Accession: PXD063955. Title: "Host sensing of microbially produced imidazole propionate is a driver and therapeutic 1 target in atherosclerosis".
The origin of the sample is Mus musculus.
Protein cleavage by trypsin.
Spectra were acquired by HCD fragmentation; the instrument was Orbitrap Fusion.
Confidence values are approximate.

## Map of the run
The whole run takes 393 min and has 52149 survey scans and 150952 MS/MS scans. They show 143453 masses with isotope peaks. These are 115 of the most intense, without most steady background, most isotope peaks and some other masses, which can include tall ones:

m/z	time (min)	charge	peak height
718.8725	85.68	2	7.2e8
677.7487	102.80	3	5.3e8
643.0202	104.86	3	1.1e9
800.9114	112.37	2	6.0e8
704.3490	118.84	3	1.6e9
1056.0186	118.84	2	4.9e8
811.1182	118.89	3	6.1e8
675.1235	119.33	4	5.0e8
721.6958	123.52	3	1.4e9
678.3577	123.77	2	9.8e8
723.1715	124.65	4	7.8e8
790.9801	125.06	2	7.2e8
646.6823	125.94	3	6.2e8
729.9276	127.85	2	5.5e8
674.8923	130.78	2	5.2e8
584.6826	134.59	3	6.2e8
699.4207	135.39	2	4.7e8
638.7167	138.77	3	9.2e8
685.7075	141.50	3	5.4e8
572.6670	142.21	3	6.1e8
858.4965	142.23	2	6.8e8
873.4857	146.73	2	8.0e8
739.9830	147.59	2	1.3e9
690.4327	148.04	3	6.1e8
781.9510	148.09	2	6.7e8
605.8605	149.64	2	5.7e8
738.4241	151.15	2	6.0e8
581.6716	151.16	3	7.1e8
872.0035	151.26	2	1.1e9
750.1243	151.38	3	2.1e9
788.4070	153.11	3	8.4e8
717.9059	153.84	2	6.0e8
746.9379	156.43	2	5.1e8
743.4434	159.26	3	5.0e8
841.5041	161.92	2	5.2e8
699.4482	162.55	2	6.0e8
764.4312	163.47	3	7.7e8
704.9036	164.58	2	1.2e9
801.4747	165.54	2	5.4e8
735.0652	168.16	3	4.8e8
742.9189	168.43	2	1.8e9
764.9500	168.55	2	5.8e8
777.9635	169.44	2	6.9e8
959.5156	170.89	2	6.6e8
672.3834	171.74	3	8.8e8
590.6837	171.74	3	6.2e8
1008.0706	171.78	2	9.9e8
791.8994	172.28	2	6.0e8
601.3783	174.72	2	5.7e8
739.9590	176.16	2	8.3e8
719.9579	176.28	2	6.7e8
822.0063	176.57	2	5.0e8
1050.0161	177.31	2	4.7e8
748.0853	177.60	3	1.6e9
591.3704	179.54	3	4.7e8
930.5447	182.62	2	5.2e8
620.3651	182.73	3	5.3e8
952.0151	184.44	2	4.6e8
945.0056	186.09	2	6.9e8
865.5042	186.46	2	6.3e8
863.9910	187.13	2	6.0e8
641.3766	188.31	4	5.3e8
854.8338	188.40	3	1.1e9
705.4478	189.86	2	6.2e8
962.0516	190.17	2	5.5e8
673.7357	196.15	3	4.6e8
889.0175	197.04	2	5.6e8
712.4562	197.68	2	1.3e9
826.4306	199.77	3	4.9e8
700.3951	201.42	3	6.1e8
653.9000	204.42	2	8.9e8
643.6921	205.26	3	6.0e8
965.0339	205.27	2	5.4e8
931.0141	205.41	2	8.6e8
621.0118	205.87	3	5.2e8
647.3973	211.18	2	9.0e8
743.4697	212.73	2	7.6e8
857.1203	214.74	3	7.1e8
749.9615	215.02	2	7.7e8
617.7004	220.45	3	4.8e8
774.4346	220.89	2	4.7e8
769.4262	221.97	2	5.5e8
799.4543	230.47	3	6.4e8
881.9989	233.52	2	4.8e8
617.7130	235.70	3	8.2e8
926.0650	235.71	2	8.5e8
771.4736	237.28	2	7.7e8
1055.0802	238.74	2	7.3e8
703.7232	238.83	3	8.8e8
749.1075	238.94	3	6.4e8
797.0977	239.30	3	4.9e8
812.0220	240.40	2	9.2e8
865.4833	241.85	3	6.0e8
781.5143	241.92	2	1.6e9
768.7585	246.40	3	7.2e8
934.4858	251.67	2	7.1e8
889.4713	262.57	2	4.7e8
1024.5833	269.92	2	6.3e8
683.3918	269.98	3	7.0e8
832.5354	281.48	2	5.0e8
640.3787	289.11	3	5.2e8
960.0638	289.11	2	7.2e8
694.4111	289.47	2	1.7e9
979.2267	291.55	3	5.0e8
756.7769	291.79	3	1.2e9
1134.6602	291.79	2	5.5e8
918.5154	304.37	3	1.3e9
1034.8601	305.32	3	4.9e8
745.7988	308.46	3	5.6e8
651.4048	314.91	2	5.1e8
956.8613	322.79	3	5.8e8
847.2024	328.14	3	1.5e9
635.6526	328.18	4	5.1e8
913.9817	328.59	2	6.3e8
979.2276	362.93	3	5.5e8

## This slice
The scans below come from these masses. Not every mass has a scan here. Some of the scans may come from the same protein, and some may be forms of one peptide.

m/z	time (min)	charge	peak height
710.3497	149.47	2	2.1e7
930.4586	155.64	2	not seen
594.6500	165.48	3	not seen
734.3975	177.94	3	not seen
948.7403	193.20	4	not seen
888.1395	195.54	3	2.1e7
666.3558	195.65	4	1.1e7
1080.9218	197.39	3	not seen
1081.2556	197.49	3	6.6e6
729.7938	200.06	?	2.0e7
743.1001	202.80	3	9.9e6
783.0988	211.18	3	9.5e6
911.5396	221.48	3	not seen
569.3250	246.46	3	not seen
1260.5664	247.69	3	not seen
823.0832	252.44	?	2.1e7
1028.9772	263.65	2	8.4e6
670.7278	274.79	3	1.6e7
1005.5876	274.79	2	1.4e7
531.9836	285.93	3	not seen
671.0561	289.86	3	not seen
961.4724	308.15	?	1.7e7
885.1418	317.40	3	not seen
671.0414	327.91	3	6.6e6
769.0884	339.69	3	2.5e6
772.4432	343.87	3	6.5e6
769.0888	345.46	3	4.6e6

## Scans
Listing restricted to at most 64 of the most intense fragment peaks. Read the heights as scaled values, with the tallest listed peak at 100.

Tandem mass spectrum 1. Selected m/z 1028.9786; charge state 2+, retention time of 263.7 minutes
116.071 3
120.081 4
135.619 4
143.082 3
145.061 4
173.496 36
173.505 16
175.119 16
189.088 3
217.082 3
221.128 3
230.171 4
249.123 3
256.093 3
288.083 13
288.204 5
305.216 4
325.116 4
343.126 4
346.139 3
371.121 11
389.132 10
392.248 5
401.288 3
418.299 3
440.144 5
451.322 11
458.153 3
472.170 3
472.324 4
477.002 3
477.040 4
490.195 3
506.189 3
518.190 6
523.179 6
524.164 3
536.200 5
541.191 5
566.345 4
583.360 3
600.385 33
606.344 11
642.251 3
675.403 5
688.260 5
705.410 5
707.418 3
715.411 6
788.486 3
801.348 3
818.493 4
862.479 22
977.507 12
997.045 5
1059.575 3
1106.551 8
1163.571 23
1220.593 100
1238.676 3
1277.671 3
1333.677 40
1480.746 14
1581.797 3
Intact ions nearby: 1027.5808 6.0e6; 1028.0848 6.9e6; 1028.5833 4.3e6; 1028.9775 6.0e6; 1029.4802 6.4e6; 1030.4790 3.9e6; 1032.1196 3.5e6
Assignment: no confident match

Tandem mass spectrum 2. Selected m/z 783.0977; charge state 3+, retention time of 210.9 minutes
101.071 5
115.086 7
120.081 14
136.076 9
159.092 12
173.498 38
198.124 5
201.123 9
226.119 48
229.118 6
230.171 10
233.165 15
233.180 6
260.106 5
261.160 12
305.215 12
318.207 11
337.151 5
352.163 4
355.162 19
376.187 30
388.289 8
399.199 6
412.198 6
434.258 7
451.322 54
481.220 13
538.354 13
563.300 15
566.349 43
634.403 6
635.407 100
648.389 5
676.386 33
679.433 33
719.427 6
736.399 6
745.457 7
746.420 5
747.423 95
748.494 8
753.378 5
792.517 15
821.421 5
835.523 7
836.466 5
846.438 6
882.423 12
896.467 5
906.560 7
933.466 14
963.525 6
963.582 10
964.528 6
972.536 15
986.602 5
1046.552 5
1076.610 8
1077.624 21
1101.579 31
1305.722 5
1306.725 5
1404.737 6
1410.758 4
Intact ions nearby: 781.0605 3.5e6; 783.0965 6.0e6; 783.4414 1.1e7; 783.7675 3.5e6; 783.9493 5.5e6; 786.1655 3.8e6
Assignment: [TMTpro]-EELAPQEPQWSLPSK[TMTpro] - 98%
Source protein: MAP7 domain-containing protein 1 (Map7d1, A2AJI0)
Explained peaks: 101.071 [Imm-Q]; 159.092 [Imm-W]; 198.124 [internal-PQ-CO]; 201.123 [internal-SL]; 226.119 [internal-PQ]; 305.215 [cleaved tag]; 318.207 [y3++]; 337.151 [internal-PQE-H2O]; 355.162 [internal-PQE]; 412.198 [internal-PQW]; 434.258 [b1]; 451.322 [y1]; 538.354 [y2]; 563.300 [b2]; 635.407 [y3]; 648.389 [a3]; 676.386 [b3]; 719.427 [a4]; 747.423 [b4]; 748.494 [y4]; 835.523 [y5]; 972.536 [b6]; 1101.579 [b7]

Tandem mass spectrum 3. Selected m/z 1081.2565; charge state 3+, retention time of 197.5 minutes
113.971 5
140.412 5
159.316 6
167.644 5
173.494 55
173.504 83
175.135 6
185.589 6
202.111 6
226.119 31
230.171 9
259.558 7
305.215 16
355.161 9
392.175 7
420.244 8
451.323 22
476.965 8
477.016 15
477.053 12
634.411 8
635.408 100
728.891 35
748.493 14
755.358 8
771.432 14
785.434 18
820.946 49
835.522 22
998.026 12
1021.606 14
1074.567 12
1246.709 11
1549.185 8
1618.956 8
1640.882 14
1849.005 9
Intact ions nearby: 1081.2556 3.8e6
Assignment: [TMTpro]-DSMQK[TMTpro]EELAPQEPQWSLPSK[TMTpro] selected as M+1 - 99%
Source protein: MAP7 domain-containing protein 1 (Map7d1, A2AJI0)
Explained peaks: 226.119 [internal-PQ]; 305.215 [cleaved tag]; 355.161 [internal-PQE]; 420.244 [b1]; 451.323 [y1]; 635.408 [y3]; 728.891 [b7++]; 748.493 [y4]; 785.434 [b8++]; 820.946 [b9++]; 835.522 [y5]; 998.026 [b12++]; 1021.606 [y6]; 1246.709 [y8]; 1640.882 [b9]

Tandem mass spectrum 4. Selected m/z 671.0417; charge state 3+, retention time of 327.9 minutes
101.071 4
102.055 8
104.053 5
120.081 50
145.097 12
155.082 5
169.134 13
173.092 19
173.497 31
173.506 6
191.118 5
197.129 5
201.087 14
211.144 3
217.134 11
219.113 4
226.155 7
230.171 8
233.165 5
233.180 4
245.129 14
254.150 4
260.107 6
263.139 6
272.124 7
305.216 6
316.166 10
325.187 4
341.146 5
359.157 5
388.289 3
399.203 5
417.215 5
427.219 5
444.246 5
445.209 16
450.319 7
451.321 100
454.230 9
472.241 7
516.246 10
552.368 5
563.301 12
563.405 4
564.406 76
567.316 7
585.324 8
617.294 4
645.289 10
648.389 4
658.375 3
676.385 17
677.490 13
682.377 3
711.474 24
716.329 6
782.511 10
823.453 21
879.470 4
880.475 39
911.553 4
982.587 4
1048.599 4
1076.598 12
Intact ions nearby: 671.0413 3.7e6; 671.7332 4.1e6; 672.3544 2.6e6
Assignment: TAEGLLPFAEAEAFLK[TMTpro] - 99%
Source protein: MAP7 domain-containing protein 1 (Map7d1, A2AJI0)
Explained peaks: 102.055 [Imm-E]; 120.081 [Imm-F]; 145.097 [a2]; 155.082 [b2-H2O]; 173.092 [b2]; 191.118 [internal-FA-CO]; 201.087 [internal-AE]; 211.144 [internal-LP]; 217.134 [internal-PF-CO]; 219.113 [internal-FA]; 245.129 [internal-PF]; 272.124 [internal-AEA]; 305.216 [cleaved tag]; 316.166 [internal-PFA]; 341.146 [b4-H2O]; 359.157 [b4]; 444.246 [a5]; 445.209 [internal-PFAE]; 451.321 [y1]; 454.230 [b5-H2O]; 472.241 [b5]; 516.246 [internal-PFAEA]; 564.406 [y2]; 567.316 [b6-H2O]; 585.324 [b6]; 645.289 [internal-PFAEAE]; 682.377 [b7]; 711.474 [y3]; 782.511 [y4]; 911.553 [y5]; 982.587 [y6]

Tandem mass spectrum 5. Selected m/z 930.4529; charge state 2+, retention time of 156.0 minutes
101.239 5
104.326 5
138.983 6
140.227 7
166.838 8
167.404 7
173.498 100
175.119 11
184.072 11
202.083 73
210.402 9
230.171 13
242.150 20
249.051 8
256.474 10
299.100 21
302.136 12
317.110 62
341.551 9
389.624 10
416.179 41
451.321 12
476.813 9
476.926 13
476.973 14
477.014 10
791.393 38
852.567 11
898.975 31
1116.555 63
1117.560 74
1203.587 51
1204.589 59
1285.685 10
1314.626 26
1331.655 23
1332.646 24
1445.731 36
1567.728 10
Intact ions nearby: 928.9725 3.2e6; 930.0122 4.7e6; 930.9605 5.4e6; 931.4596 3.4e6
Assignment: NSDVLQSPLDSTARDEL - 90%
Source protein: Procollagen galactosyltransferase 1 (Colgalt1, Q8K297)
Explained peaks: 184.072 [b2-H2O]; 202.083 [b2]; 242.150 [internal-LQ]; 299.100 [b3-H2O]; 302.136 [internal-SDV]; 317.110 [b3]; 416.179 [b4]; 791.393 [y7]; 1116.555 [y10]; 1117.560 [y10 isotope]; 1203.587 [y11]; 1204.589 [y11 isotope]; 1314.626 [y12-NH3]; 1331.655 [y12]

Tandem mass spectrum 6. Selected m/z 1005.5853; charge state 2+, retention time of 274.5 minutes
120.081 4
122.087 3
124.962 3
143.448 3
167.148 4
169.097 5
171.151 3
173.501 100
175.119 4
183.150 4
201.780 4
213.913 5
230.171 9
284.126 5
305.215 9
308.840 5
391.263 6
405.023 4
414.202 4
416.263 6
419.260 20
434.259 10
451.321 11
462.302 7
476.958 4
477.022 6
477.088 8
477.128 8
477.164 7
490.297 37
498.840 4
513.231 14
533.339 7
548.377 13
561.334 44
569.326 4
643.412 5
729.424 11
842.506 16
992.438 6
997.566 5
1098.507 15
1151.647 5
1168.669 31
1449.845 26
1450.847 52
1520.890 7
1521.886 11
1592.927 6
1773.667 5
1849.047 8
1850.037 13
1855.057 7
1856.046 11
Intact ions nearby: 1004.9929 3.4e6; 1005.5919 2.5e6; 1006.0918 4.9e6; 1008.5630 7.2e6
Assignment: [TMTpro]-NAAPALPATLGALEQLR - 90%
Source protein: Procollagen galactosyltransferase 1 (Colgalt1, Q8K297)
Explained peaks: 175.119 [y1]; 305.215 [cleaved tag]; 391.263 [a1]; 416.263 [y3]; 419.260 [b1]; 462.302 [a2]; 490.297 [b2]; 533.339 [a3]; 561.334 [b3]; 729.424 [b5]; 842.506 [b6]; 1151.647 [y11-NH3]; 1168.669 [y11]; 1449.845 [y14]; 1520.890 [y15]; 1521.886 [y15 isotope]

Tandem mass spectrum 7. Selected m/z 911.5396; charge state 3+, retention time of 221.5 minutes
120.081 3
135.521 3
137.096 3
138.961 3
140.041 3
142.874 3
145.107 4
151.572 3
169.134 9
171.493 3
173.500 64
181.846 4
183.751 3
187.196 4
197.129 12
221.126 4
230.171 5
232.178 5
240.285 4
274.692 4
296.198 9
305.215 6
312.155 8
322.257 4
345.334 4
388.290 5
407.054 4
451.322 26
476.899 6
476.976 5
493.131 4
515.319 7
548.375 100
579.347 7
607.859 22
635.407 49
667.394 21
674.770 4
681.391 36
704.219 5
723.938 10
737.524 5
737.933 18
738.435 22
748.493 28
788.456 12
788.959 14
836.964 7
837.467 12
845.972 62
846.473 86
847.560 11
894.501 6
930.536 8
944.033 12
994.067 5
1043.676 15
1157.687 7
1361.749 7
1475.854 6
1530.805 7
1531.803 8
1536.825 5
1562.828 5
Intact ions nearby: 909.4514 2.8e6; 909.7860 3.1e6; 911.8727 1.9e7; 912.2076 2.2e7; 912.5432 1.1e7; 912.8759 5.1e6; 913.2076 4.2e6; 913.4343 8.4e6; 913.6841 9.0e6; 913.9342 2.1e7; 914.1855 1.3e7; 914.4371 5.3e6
Assignment: [TMTpro]-QSLPASIRPRLSTGSELSPK[TMTpro] - 75% or something else - 25%
Source protein: MAP7 domain-containing protein 1 (Map7d1, A2AJI0), if the peptide is right
Explained peaks: 274.692 [y2++]; 305.215 [cleaved tag]; 451.322 [y1]; 548.375 [y2]; 579.347 [b8++]; 635.407 [y3]; 738.435 [y18+++]; 748.493 [y4]; 788.456 [y12++]; 788.959 [y12++ isotope]; 1157.687 [b8]

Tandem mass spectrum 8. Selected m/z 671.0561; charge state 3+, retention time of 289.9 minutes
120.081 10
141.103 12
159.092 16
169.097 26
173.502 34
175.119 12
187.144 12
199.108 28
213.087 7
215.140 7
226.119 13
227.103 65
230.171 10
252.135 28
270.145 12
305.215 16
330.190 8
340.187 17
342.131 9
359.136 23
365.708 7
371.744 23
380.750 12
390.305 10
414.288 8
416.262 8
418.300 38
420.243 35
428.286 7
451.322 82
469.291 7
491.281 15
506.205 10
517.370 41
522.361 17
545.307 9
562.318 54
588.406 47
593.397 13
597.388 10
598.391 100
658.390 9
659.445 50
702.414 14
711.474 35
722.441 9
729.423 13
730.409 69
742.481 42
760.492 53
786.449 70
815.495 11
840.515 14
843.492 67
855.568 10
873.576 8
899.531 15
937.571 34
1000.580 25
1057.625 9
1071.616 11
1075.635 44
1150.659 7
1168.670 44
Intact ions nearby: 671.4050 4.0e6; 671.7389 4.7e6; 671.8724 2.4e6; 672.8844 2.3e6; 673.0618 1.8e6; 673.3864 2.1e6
Compared with scan 6, the neutral mass is about 0.99 Da heavier. Shared peaks include scan 6's y1, y3 and y11. Shifted by that mass: scan 6's b1 to 420.243, b2 to 491.281, b3 to 562.318, b5 to 730.409, b6 to 843.492.
Assignment: [TMTpro]-N[Deamidated]AAPALPATLGALEQLR - 99%
Source protein: Procollagen galactosyltransferase 1 (Colgalt1, Q8K297)
Explained peaks: 175.119 [y1]; 252.135 [internal-PAT-H2O]; 270.145 [internal-PAT]; 305.215 [cleaved tag]; 416.262 [y3]; 420.243 [b1]; 491.281 [b2]; 545.307 [y4]; 562.318 [b3]; 658.390 [y5]; 702.414 [a5]; 729.423 [y6]; 730.409 [b5]; 786.449 [y7]; 815.495 [a6]; 843.492 [b6]; 899.531 [y8]; 1000.580 [y9]; 1071.616 [y10]; 1150.659 [y11-H2O]; 1168.670 [y11]

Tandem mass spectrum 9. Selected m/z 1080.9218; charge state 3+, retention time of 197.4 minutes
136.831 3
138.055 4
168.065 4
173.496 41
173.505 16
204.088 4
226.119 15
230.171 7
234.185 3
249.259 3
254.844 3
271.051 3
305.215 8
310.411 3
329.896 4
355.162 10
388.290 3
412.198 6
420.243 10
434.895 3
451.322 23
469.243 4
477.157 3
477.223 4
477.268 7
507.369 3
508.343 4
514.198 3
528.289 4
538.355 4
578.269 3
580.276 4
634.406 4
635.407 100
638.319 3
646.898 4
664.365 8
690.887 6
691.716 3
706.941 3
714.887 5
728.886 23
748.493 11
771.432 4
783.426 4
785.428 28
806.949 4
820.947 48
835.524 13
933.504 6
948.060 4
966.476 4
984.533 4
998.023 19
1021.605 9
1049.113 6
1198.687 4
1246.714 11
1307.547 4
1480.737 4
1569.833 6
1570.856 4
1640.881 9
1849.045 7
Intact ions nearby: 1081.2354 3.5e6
Against scan 2, this peptide measures about 893.47 Da heavier. Recurring here: that scan's y1, y2, y3, y4 and y5. Shifted by that mass: scan 2's b4 to 1640.881 (b9 here).
Assignment: [TMTpro]-DSMQK[TMTpro]EELAPQEPQWSLPSK[TMTpro] - 99%
Source protein: MAP7 domain-containing protein 1 (Map7d1, A2AJI0)
Explained peaks: 226.119 [internal-PQ]; 305.215 [cleaved tag]; 355.162 [internal-PQE]; 412.198 [internal-PQW]; 420.243 [b1]; 451.322 [y1]; 538.355 [y2]; 580.276 [internal-PQEPQ]; 635.407 [y3]; 638.319 [b3]; 664.365 [b6++]; 728.886 [b7++]; 748.493 [y4]; 785.428 [b8++]; 820.947 [b9++]; 835.524 [y5]; 933.504 [b11++]; 998.023 [b12++]; 1021.605 [y6]; 1198.687 [b5]; 1246.714 [y8]; 1640.881 [b9]

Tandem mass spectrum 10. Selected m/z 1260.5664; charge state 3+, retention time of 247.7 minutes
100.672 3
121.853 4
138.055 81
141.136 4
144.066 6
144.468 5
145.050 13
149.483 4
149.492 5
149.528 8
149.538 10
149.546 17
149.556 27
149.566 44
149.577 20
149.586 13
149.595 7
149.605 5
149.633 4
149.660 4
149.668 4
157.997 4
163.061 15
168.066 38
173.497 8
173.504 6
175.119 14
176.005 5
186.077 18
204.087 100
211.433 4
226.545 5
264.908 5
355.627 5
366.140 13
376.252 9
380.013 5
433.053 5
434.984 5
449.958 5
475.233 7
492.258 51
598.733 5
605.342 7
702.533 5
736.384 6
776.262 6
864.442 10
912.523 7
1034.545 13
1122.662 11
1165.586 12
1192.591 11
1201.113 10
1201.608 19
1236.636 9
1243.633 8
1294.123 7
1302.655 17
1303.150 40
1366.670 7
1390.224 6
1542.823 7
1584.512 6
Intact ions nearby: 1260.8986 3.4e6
Assignment: [TMTpro]-AMN[Glycan:HexNAc2Hex6]TSQVEAMGIQMLPGYR - 90%
Source protein: Procollagen galactosyltransferase 1 (Colgalt1, Q8K297)
Explained peaks: 138.055 [oxonium HexNAc fragment]; 144.066 [oxonium HexNAc fragment]; 168.066 [oxonium HexNAc-2H2O]; 175.119 [y1]; 186.077 [oxonium HexNAc-H2O]; 204.087 [oxonium HexNAc]; 366.140 [oxonium HexHexNAc]; 376.252 [b1]; 475.233 [y4-NH3]; 492.258 [y4]; 605.342 [y5]; 736.384 [y6]; 864.442 [y7]; 1034.545 [y9]; 1165.586 [b8]; 1201.113 [Y0++]; 1201.608 [Y0++ isotope]; 1302.655 [Y1++]; 1303.150 [Y1++ isotope]

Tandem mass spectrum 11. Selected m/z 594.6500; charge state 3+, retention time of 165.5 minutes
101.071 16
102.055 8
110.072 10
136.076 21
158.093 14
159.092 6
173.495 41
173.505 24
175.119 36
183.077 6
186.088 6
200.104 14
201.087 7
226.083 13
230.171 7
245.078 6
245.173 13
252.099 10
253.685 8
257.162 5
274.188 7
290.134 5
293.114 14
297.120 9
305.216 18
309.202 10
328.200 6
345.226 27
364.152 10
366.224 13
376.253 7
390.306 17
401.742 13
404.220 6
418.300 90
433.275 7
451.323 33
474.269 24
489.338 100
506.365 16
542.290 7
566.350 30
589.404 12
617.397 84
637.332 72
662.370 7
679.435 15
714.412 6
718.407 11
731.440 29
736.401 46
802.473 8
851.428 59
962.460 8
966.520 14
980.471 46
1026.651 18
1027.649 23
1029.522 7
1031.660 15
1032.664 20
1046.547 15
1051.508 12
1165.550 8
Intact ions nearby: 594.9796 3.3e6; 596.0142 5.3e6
Assignment: [TMTpro]-LAQNAEDVYEAVR - 99%
Source protein: Serine protease HTRA2, mitochondrial (Htra2, Q9JIY5)
Explained peaks: 101.071 [Imm-Q]; 102.055 [Imm-E]; 136.076 [Imm-Y]; 158.093 [y1-NH3]; 175.119 [y1]; 183.077 [internal-AE-H2O]; 186.088 [internal-NA]; 200.104 [internal-AQ]; 201.087 [internal-AE]; 245.078 [internal-ED]; 257.162 [y2-NH3]; 274.188 [y2]; 293.114 [internal-YE]; 305.216 [cleaved tag]; 328.200 [y3-NH3]; 345.226 [y3]; 364.152 [internal-YEA]; 390.306 [a1]; 418.300 [b1]; 474.269 [y4]; 489.338 [b2]; 589.404 [a3]; 617.397 [b3]; 637.332 [y5]; 714.412 [b4-NH3]; 731.440 [b4]; 736.401 [y6]; 802.473 [b5]; 851.428 [y7]; 962.460 [y8-H2O]; 980.471 [y8]; 1029.522 [b7-NH3]; 1046.547 [b7]; 1051.508 [y9]; 1165.550 [y10]

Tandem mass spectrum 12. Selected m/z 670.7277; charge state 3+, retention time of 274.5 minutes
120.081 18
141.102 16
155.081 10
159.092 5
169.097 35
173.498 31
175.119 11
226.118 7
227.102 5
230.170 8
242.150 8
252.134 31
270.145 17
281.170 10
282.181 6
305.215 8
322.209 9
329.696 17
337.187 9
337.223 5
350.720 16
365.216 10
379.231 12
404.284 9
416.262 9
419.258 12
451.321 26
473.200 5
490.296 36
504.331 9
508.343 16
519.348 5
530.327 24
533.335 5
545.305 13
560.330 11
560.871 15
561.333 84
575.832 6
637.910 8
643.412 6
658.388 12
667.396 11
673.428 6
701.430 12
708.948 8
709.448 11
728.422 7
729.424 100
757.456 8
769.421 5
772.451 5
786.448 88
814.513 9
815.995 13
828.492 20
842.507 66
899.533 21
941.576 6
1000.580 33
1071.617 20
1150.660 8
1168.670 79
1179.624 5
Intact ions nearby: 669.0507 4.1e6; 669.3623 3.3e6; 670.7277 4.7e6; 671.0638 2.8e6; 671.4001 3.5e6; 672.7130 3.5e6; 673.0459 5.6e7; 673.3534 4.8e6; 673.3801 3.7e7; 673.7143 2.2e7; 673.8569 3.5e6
The same neutral mass as scan 6, in a different charge state and at about the same time. Shared peaks include that scan's b1, b2, b3, b5, b6, y1, y3 and y11.
Assignment: [TMTpro]-NAAPALPATLGALEQLR - 99%
Source protein: Procollagen galactosyltransferase 1 (Colgalt1, Q8K297)
Explained peaks: 141.102 [internal-AP-CO]; 169.097 [internal-AP]; 175.119 [y1]; 242.150 [internal-QL]; 252.134 [internal-PAT-H2O]; 270.145 [internal-PAT]; 282.181 [internal-PAL]; 305.215 [cleaved tag]; 329.696 [y5++]; 365.216 [y6++]; 416.262 [y3]; 419.258 [b1]; 490.296 [b2]; 533.335 [a3]; 545.305 [y4]; 561.333 [b3]; 575.832 [y11-H2O++]; 658.388 [b4]; 701.430 [a5]; 729.424 [b5]; 769.421 [y7-NH3]; 786.448 [y7]; 814.513 [a6]; 842.507 [b6]; 899.533 [y8]; 1000.580 [y9]; 1071.617 [y10]; 1150.660 [y11-H2O]; 1168.670 [y11]

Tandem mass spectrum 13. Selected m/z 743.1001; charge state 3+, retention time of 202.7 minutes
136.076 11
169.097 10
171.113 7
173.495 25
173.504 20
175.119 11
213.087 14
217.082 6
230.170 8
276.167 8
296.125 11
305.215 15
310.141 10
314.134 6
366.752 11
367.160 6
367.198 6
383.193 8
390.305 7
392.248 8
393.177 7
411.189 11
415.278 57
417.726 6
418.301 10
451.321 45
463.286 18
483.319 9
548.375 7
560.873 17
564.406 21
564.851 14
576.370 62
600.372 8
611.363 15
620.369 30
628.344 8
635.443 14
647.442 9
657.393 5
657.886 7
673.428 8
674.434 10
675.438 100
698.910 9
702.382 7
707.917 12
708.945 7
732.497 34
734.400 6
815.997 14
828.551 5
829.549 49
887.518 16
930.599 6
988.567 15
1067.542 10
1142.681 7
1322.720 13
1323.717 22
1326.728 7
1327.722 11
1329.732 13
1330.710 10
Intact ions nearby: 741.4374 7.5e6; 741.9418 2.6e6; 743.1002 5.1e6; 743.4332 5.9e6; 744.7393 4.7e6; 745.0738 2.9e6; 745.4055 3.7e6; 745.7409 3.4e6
Assignment: [TMTpro]-SALVPDTPPDTPPALK[TMTpro] - 99%
Source protein: MAP7 domain-containing protein 1 (Map7d1, A2AJI0)
Explained peaks: 169.097 [internal-PA]; 213.087 [internal-PD]; 217.082 [internal-DT]; 296.125 [internal-PDT-H2O]; 305.215 [cleaved tag]; 310.141 [internal-PPD]; 314.134 [internal-PDT]; 366.752 [y4++]; 367.198 [internal-TPPA]; 392.248 [b1]; 411.189 [internal-PDTP]; 415.278 [y5++]; 451.321 [y1]; 463.286 [b2]; 548.375 [a3]; 564.406 [y2]; 576.370 [b3]; 611.363 [y9-H2O++]; 620.369 [y9++]; 635.443 [y3]; 647.442 [a4]; 675.438 [b4]; 732.497 [y4]; 829.549 [y5]; 887.518 [b6]; 930.599 [y6]; 988.567 [b7]; 1142.681 [y8]

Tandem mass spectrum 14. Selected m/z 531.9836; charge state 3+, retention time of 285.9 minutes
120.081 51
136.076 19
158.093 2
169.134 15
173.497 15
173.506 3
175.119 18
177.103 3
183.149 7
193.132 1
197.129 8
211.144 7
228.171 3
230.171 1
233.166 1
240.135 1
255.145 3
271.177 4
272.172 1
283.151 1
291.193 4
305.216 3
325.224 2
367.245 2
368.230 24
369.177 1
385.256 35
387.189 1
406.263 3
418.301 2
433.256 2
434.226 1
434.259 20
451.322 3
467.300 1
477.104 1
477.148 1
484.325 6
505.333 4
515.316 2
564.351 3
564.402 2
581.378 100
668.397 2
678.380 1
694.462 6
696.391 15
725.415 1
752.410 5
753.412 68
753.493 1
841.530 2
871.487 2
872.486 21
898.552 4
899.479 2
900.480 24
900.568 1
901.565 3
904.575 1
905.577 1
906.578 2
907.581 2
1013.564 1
Assignment: [TMTpro]-EVYGFLPVPLR - 99%
Source protein: Procollagen galactosyltransferase 1 (Colgalt1, Q8K297)
Explained peaks: 120.081 [Imm-F]; 136.076 [Imm-Y]; 158.093 [y1-NH3]; 169.134 [internal-PV-CO]; 175.119 [y1]; 183.149 [internal-LP-CO]; 193.132 [y3++]; 197.129 [internal-PV]; 211.144 [internal-LP]; 271.177 [y2-NH3]; 291.193 [y5++]; 305.216 [cleaved tag]; 367.245 [y3-H2O]; 368.230 [y3-NH3]; 385.256 [y3]; 406.263 [a1]; 434.259 [b1]; 467.300 [y4-NH3]; 484.325 [y4]; 505.333 [a2]; 515.316 [b2-H2O]; 564.351 [y5-NH3]; 581.378 [y5]; 668.397 [a3]; 678.380 [b3-H2O]; 694.462 [y6]; 696.391 [b3]; 725.415 [a4]; 753.412 [b4]; 841.530 [y7]; 872.486 [a5]; 898.552 [y8]; 900.480 [b5]; 1013.564 [b6]

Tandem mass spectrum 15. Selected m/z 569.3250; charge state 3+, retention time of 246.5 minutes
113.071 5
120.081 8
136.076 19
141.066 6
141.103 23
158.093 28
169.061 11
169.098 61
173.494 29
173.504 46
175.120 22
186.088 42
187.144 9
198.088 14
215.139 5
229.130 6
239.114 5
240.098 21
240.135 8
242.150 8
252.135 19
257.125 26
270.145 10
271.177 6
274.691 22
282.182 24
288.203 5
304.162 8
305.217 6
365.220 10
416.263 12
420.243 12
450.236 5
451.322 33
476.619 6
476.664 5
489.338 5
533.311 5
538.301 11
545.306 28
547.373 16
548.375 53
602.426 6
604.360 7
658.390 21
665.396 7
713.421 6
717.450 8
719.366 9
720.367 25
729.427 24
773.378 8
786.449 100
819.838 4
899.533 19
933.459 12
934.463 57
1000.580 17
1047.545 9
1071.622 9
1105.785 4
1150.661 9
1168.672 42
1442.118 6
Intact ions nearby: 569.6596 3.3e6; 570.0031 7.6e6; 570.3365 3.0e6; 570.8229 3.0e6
Against scan 6, the neutral mass is about 304.20 Da lighter. Shared peaks include scan 6's y1, y3 and y11. Moved by the same mass: scan 6's b2 to 186.088, b3 to 257.125, b6 to 538.301.
Assignment: NAAPALPATLGALEQLR - 99%
Source protein: Procollagen galactosyltransferase 1 (Colgalt1, Q8K297)
Explained peaks: 141.103 [internal-AP-CO]; 158.093 [a2]; 169.061 [b2-NH3]; 169.098 [internal-AP]; 175.120 [y1]; 186.088 [b2]; 187.144 [internal-TL-CO]; 215.139 [internal-TL]; 229.130 [a3]; 239.114 [b3-H2O]; 240.098 [b3-NH3]; 240.135 [internal-AAP]; 242.150 [internal-QL]; 252.135 [internal-PAT-H2O]; 257.125 [b3]; 270.145 [internal-PAT]; 271.177 [y2-NH3]; 282.182 [internal-PAL]; 288.203 [y2]; 365.220 [y6++]; 416.263 [y3]; 538.301 [b6]; 545.306 [y4]; 658.390 [y5]; 729.427 [y6]; 786.449 [y7]; 899.533 [y8]; 1000.580 [y9]; 1071.622 [y10]; 1150.661 [y11-H2O]; 1168.672 [y11]

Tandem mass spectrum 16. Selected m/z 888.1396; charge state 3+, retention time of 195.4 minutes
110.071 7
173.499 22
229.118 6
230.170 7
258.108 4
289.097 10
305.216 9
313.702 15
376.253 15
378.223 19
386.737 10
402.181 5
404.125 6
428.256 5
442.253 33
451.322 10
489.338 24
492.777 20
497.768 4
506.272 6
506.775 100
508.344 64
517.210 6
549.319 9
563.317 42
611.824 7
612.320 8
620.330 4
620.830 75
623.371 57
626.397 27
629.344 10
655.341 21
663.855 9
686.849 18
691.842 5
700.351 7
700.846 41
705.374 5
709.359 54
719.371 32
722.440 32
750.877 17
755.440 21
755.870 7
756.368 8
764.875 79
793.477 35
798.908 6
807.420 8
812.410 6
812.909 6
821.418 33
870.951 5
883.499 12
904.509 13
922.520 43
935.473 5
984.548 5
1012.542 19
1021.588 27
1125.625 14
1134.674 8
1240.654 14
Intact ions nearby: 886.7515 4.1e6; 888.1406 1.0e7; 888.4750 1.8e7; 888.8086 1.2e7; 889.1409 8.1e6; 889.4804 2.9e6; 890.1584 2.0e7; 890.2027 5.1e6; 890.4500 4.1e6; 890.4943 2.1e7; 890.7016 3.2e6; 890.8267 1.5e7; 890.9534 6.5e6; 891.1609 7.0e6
Assignment: [TMTpro]-ALHEQEIDC[Carbamidomethyl]QLVEAVDGK[TMTpro] - 99%
Source protein: Procollagen galactosyltransferase 1 (Colgalt1, Q8K297)
Explained peaks: 110.071 [Imm-H]; 229.118 [internal-ID]; 258.108 [internal-EQ]; 289.097 [internal-C[Carbamidomethyl]Q]; 305.216 [cleaved tag]; 313.702 [b3++]; 376.253 [b1]; 378.223 [b4++]; 402.181 [internal-C[Carbamidomethyl]QL]; 404.125 [internal-DC[Carbamidomethyl]Q]; 442.253 [b5++]; 451.322 [y1]; 489.338 [b2]; 497.768 [b6-H2O++]; 506.775 [b6++]; 508.344 [y2]; 517.210 [internal-IDC[Carbamidomethyl]Q]; 563.317 [b7++]; 611.824 [b8-H2O++]; 612.320 [b8-NH3++]; 620.830 [b8++]; 623.371 [y3]; 626.397 [b3]; 691.842 [b9-H2O++]; 700.846 [b9++]; 722.440 [y4]; 755.440 [b4]; 755.870 [b10-H2O++]; 756.368 [b10-NH3++]; 764.875 [b10++]; 793.477 [y5]; 812.410 [b11-H2O++]; 812.909 [b11-NH3++]; 821.418 [b11++]; 870.951 [b12++]; 883.499 [b5]; 904.509 [y6-H2O]; 922.520 [y6]; 935.473 [b13++]; 984.548 [a6]; 1012.542 [b6]; 1021.588 [y7]; 1125.625 [b7]; 1134.674 [y8]; 1240.654 [b8]

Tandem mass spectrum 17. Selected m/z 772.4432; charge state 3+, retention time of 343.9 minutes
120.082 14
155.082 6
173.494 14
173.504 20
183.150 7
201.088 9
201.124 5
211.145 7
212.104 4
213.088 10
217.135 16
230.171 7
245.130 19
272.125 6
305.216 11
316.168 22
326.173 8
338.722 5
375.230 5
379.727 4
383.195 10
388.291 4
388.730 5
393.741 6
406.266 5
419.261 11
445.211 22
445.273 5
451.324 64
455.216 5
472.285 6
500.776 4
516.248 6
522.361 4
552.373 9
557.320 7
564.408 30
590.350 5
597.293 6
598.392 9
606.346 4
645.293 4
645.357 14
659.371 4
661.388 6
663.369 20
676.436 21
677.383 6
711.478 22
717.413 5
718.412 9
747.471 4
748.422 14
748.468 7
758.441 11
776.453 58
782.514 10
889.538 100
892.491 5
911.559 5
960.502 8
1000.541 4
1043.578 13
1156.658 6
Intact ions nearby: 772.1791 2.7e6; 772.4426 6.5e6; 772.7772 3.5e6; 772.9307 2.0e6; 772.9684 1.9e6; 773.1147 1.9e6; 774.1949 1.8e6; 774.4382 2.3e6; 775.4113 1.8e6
Relative to scan 4, this peptide measures about 304.20 Da heavier. The peaks in common include scan 4's y1, y2, y3, y4 and y5. Moved by the same mass: that scan's b4 to 663.369, b5 to 776.453, b6 to 889.538.
Assignment: [TMTpro]-TAEGLLPFAEAEAFLK[TMTpro] - 99%
Source protein: MAP7 domain-containing protein 1 (Map7d1, A2AJI0)
Explained peaks: 120.082 [Imm-F]; 183.150 [internal-LP-CO]; 201.088 [internal-AE]; 211.145 [internal-LP]; 217.135 [internal-PF-CO]; 245.130 [internal-PF]; 272.125 [internal-AEA]; 305.216 [cleaved tag]; 316.168 [internal-PFA]; 406.266 [b1]; 445.211 [internal-PFAE]; 451.324 [y1]; 516.248 [internal-PFAEA]; 564.408 [y2]; 606.346 [b3]; 645.293 [internal-PFAEAE]; 645.357 [b4-H2O]; 663.369 [b4]; 711.478 [y3]; 758.441 [b5-H2O]; 776.453 [b5]; 782.514 [y4]; 889.538 [b6]; 911.559 [y5]
Probable second peptide in the scan: [TMTpro]-GEVSAPDLEVSLPGVEVDIQAPGAK[TMTpro], 4+, precursor 772.18. Ions: 522.361 [y2]; 590.350 [b3]; 676.436 [y4]; 677.383 [b4]; 747.471 [y5]; 748.422 [b5]; 960.502 [b7]

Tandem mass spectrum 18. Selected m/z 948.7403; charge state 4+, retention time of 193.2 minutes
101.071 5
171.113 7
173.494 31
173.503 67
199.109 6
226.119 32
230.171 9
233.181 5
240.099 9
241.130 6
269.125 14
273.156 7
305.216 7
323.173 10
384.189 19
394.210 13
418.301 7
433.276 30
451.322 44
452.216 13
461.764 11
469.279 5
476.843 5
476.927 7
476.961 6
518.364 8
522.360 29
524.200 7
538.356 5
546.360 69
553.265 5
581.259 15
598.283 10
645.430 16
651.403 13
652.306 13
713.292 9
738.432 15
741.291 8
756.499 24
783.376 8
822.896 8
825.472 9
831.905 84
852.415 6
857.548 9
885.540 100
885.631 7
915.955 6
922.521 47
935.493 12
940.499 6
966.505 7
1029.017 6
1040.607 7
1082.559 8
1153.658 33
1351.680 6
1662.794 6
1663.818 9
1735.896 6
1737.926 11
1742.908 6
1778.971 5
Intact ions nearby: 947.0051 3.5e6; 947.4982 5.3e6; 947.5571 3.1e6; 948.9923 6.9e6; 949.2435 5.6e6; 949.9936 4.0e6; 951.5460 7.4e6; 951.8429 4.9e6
Assignment: [TMTpro]-QLPLEPGNPTGQISPQPAPPQEEC[Carbamidomethyl]PSSEAK[TMTpro] - 99%
Source protein: MAP7 domain-containing protein 1 (Map7d1, A2AJI0)
Explained peaks: 101.071 [Imm-Q]; 171.113 [internal-PT-CO]; 199.109 [internal-PT]; 226.119 [internal-PQ]; 269.125 [internal-PGN]; 305.216 [cleaved tag]; 323.173 [internal-PQP]; 384.189 [internal-PTGQ]; 394.210 [internal-PQPA]; 433.276 [b1]; 451.322 [y1]; 452.216 [internal-PPQE]; 461.764 [y6++]; 518.364 [a2]; 522.360 [y2]; 546.360 [b2]; 581.259 [internal-PPQEE]; 651.403 [y3]; 738.432 [y4]; 741.291 [internal-PPQEEC[Carbamidomethyl]]; 756.499 [b4]; 783.376 [y11++]; 822.896 [y12-H2O++]; 825.472 [y5]; 831.905 [y12++]; 857.548 [a5]; 885.540 [b5]; 915.955 [y14++]; 922.521 [y6]; 1082.559 [y7]; 1153.658 [b8]; 1662.794 [y12]

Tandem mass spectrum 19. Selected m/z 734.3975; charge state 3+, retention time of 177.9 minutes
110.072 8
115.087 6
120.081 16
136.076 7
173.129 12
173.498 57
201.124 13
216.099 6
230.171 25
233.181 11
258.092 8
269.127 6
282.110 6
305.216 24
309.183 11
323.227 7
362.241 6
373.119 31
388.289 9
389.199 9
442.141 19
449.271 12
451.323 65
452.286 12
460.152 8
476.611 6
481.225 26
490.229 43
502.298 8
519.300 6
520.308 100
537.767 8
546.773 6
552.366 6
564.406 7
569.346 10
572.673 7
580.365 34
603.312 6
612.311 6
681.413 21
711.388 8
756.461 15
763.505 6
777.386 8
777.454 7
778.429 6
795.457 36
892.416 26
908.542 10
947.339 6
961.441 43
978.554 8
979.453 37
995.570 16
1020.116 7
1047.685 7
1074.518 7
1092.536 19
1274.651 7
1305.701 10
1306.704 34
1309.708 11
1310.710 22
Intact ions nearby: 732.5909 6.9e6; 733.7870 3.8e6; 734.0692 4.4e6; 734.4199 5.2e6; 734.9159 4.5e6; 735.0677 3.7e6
Assignment: [TMTpro]-GSAPC[Carbamidomethyl]DSLLSLNTEK[TMTpro] selected as M+1 - 99%
Source protein: Tetratricopeptide repeat domain 13 (Ttc13, A0A1L1SSC7)
Explained peaks: 173.129 [internal-SL-CO]; 201.124 [internal-SL]; 216.099 [internal-NT]; 258.092 [internal-PC[Carbamidomethyl]]; 305.216 [cleaved tag]; 362.241 [b1]; 373.119 [internal-PC[Carbamidomethyl]D]; 449.271 [b2]; 451.323 [y1]; 460.152 [internal-PC[Carbamidomethyl]DS]; 502.298 [b3-H2O]; 520.308 [b3]; 580.365 [y2]; 681.413 [y3]; 777.386 [b5]; 777.454 [y4-H2O]; 778.429 [y4-NH3]; 795.457 [y4]; 892.416 [b6]; 908.542 [y5]; 961.441 [b7-H2O]; 978.554 [y6-NH3]; 979.453 [b7]; 995.570 [y6]; 1074.518 [b8-H2O]; 1092.536 [b8]; 1274.651 [b10-H2O]

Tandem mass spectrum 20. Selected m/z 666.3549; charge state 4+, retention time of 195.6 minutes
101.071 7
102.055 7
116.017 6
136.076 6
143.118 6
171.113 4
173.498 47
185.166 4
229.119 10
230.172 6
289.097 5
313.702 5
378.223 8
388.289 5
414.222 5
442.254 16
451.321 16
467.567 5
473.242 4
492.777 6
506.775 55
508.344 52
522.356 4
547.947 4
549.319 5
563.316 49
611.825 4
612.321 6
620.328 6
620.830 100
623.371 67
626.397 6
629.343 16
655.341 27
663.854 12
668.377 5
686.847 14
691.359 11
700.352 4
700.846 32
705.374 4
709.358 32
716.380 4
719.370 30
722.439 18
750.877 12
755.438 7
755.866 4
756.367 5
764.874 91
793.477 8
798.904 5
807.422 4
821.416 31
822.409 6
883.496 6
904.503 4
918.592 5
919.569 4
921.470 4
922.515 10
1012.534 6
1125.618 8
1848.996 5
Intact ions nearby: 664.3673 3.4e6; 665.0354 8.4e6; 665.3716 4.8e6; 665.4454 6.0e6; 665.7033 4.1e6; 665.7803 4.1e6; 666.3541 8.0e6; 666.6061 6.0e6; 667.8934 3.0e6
Same neutral mass as scan 16, in a different charge state and at about the same time. Recurring here: scan 16's b10++, b11++, y1, y2, y3, y4, y5 and y6.
Assignment: [TMTpro]-ALHEQEIDC[Carbamidomethyl]QLVEAVDGK[TMTpro] - 99%
Source protein: Procollagen galactosyltransferase 1 (Colgalt1, Q8K297)
Explained peaks: 101.071 [Imm-Q]; 102.055 [Imm-E]; 143.118 [internal-AV-CO]; 171.113 [internal-AV]; 229.119 [internal-ID]; 289.097 [internal-C[Carbamidomethyl]Q]; 313.702 [b3++]; 378.223 [b4++]; 442.254 [b5++]; 451.321 [y1]; 506.775 [b6++]; 508.344 [y2]; 563.316 [b7++]; 611.825 [b8-H2O++]; 612.321 [b8-NH3++]; 620.830 [b8++]; 623.371 [y3]; 626.397 [b3]; 700.846 [b9++]; 722.439 [y4]; 755.438 [b4]; 755.866 [b10-H2O++]; 756.367 [b10-NH3++]; 764.874 [b10++]; 793.477 [y5]; 821.416 [b11++]; 883.496 [b5]; 904.503 [y6-H2O]; 922.515 [y6]; 1012.534 [b6]; 1125.618 [b7]

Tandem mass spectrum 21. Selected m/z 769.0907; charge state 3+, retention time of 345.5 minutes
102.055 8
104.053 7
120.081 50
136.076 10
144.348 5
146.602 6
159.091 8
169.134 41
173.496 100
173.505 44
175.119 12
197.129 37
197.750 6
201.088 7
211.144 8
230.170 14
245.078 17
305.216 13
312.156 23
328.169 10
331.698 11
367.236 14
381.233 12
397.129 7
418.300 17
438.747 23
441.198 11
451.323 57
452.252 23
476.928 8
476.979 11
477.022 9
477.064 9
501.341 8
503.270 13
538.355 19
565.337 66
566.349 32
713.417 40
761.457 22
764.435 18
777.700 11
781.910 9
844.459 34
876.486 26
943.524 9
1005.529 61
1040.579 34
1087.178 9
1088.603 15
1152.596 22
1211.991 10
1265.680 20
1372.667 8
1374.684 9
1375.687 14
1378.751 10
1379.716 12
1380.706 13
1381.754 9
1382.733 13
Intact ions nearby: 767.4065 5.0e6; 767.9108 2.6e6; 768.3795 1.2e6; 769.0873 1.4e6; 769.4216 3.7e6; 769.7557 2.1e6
Assignment: [TMTpro]-M[Oxidation]LPVDEFLPVMFDK[TMTpro] - 99%
Source protein: Procollagen galactosyltransferase 1 (Colgalt1, Q8K297)
Explained peaks: 102.055 [Imm-E]; 104.053 [Imm-M]; 120.081 [Imm-F]; 169.134 [internal-PV-CO]; 197.129 [internal-PV]; 211.144 [internal-LP]; 245.078 [internal-DE]; 305.216 [cleaved tag]; 312.156 [internal-PVD]; 328.169 [internal-PVM]; 441.198 [internal-PVDE]; 451.323 [y1]; 452.252 [b1]; 501.341 [b2-CH4SO]; 565.337 [b2]; 566.349 [y2]; 713.417 [y3]; 761.457 [b4]; 844.459 [y4]; 876.486 [b5]; 943.524 [y5]; 1005.529 [b6]; 1040.579 [y6]; 1088.603 [b7-CH4SO]; 1152.596 [b7]; 1265.680 [b8]

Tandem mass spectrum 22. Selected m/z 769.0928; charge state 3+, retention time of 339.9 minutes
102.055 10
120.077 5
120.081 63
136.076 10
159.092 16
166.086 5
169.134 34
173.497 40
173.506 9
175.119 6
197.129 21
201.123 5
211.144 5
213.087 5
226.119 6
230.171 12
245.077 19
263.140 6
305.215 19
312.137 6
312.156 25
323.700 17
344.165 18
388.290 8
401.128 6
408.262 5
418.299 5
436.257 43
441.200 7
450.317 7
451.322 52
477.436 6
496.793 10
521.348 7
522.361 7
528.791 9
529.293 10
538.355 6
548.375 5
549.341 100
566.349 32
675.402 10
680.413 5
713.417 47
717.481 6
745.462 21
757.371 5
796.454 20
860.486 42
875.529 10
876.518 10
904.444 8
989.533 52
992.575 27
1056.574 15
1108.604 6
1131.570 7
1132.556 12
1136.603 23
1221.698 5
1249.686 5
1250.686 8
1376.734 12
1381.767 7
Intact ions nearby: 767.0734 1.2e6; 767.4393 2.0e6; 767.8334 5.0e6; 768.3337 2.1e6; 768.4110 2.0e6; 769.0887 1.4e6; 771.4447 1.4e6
The same precursor as scan 21, but 6 min earlier. A modification may sit on another residue here, which would move the fragments between the two sites. The peaks in common include scan 21's y1, y2 and y3.
Assignment: [TMTpro]-MLPVDEFLPVM[Oxidation]FDK[TMTpro] - 90%
Source protein: Procollagen galactosyltransferase 1 (Colgalt1, Q8K297)
Explained peaks: 102.055 [Imm-E]; 120.081 [Imm-F]; 169.134 [internal-PV-CO]; 197.129 [internal-PV]; 211.144 [internal-LP]; 245.077 [internal-DE]; 305.215 [cleaved tag]; 312.156 [internal-PVD]; 344.165 [internal-PVM[Oxidation]]; 408.262 [a1]; 436.257 [b1]; 441.200 [internal-PVDE]; 451.322 [y1]; 496.793 [y6-CH4SO++]; 521.348 [a2]; 528.791 [y6++]; 529.293 [y6++ isotope]; 549.341 [b2]; 566.349 [y2]; 713.417 [y3]; 745.462 [b4]; 796.454 [y4-CH4SO]; 860.486 [b5]; 989.533 [b6]; 992.575 [y6-CH4SO]; 1056.574 [y6]; 1108.604 [a7]; 1136.603 [b7]; 1221.698 [a8]; 1249.686 [b8]; 1250.686 [b8 isotope]; 1381.767 [y9-CH4SO]

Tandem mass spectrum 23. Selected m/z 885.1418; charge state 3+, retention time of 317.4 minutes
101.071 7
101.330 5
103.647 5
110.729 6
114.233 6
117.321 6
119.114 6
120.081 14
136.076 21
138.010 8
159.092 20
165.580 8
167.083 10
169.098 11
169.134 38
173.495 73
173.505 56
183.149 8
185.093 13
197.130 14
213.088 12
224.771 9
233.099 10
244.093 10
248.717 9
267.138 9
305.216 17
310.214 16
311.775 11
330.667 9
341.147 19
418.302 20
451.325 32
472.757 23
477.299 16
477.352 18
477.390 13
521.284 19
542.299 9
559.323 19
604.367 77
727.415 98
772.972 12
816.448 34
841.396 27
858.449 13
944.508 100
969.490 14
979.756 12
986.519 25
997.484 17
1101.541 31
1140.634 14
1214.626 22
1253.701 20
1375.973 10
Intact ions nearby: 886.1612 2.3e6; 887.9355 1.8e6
Assignment: [TMTpro]-IADPDQPVLWLDQMPAPSLSR - 99%
Source protein: Tetratricopeptide repeat domain 13 (Ttc13, A0A1L1SSC7)
Explained peaks: 101.071 [Imm-Q]; 159.092 [Imm-W]; 167.083 [internal-PS-H2O]; 169.098 [internal-PA]; 169.134 [internal-PV-CO]; 185.093 [internal-PS]; 197.130 [internal-PV]; 213.088 [internal-DP]; 244.093 [internal-DQ]; 305.216 [cleaved tag]; 310.214 [internal-PVL]; 341.147 [internal-PDQ]; 418.302 [b1]; 542.299 [y5-NH3]; 559.323 [y5]; 604.367 [b3]; 727.415 [y7]; 816.448 [b5]; 858.449 [y8]; 944.508 [b6]; 969.490 [y9-NH3]; 986.519 [y9]; 1101.541 [y10]; 1140.634 [b8]; 1214.626 [y11]; 1253.701 [b9]

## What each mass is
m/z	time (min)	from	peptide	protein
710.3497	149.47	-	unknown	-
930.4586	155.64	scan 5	NSDVLQSPLDSTARDEL	Colgalt1
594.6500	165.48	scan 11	[TMTpro]-LAQNAEDVYEAVR	Htra2
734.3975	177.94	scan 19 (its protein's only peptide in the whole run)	[TMTpro]-GSAPC[Carbamidomethyl]DSLLSLNTEK[TMTpro] selected as M+1	Ttc13 (rests on one peptide)
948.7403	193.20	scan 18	[TMTpro]-QLPLEPGNPTGQISPQPAPPQEEC[Carbamidomethyl]PSSEAK[TMTpro]	Map7d1
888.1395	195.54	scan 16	[TMTpro]-ALHEQEIDC[Carbamidomethyl]QLVEAVDGK[TMTpro]	Colgalt1
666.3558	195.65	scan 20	[TMTpro]-ALHEQEIDC[Carbamidomethyl]QLVEAVDGK[TMTpro]	Colgalt1
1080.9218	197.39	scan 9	[TMTpro]-DSMQK[TMTpro]EELAPQEPQWSLPSK[TMTpro]	Map7d1
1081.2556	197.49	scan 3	[TMTpro]-DSMQK[TMTpro]EELAPQEPQWSLPSK[TMTpro] selected as M+1	Map7d1
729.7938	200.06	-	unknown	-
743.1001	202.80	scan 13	[TMTpro]-SALVPDTPPDTPPALK[TMTpro]	Map7d1
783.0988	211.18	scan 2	[TMTpro]-EELAPQEPQWSLPSK[TMTpro]	Map7d1
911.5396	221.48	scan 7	[TMTpro]-QSLPASIRPRLSTGSELSPK[TMTpro] (uncertain)	Map7d1, if the peptide is right
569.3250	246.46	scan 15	NAAPALPATLGALEQLR	Colgalt1
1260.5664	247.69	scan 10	[TMTpro]-AMN[Glycan:HexNAc2Hex6]TSQVEAMGIQMLPGYR	Colgalt1
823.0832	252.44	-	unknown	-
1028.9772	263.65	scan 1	unknown	-
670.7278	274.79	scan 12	[TMTpro]-NAAPALPATLGALEQLR	Colgalt1
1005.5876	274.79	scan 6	[TMTpro]-NAAPALPATLGALEQLR	Colgalt1
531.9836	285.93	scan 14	[TMTpro]-EVYGFLPVPLR	Colgalt1
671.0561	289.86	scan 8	[TMTpro]-N[Deamidated]AAPALPATLGALEQLR	Colgalt1
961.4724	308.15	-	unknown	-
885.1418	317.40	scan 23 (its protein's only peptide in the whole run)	[TMTpro]-IADPDQPVLWLDQMPAPSLSR	Ttc13 (rests on one peptide)
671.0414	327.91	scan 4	TAEGLLPFAEAEAFLK[TMTpro]	Map7d1
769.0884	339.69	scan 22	[TMTpro]-MLPVDEFLPVM[Oxidation]FDK[TMTpro]	Colgalt1
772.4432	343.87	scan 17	[TMTpro]-TAEGLLPFAEAEAFLK[TMTpro]	Map7d1
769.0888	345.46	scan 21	[TMTpro]-M[Oxidation]LPVDEFLPVMFDK[TMTpro]	Colgalt1

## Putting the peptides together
- Scans 2, 3, 4, 9, 13, 17 and 18: 5 peptides of MAP7 domain-containing protein 1 (Map7d1, A2AJI0). These scans cover residues 43-58, 65-94, 764-783 and 818-833 of its 846 residues. Scan 7 may belong here too.
- Scans 5, 6, 8, 10, 12, 14, 15, 16, 20, 21 and 22: 6 peptides of Procollagen galactosyltransferase 1 (Colgalt1, Q8K297). These scans cover residues 57-73, 281-291, 356-392, 513-526 and 601-617 of its 617 residues.
- Scans 19 and 23: 2 peptides of Tetratricopeptide repeat domain 13 (Ttc13, A0A1L1SSC7). These scans cover residues 91-105 and 560-580 of its 844 residues.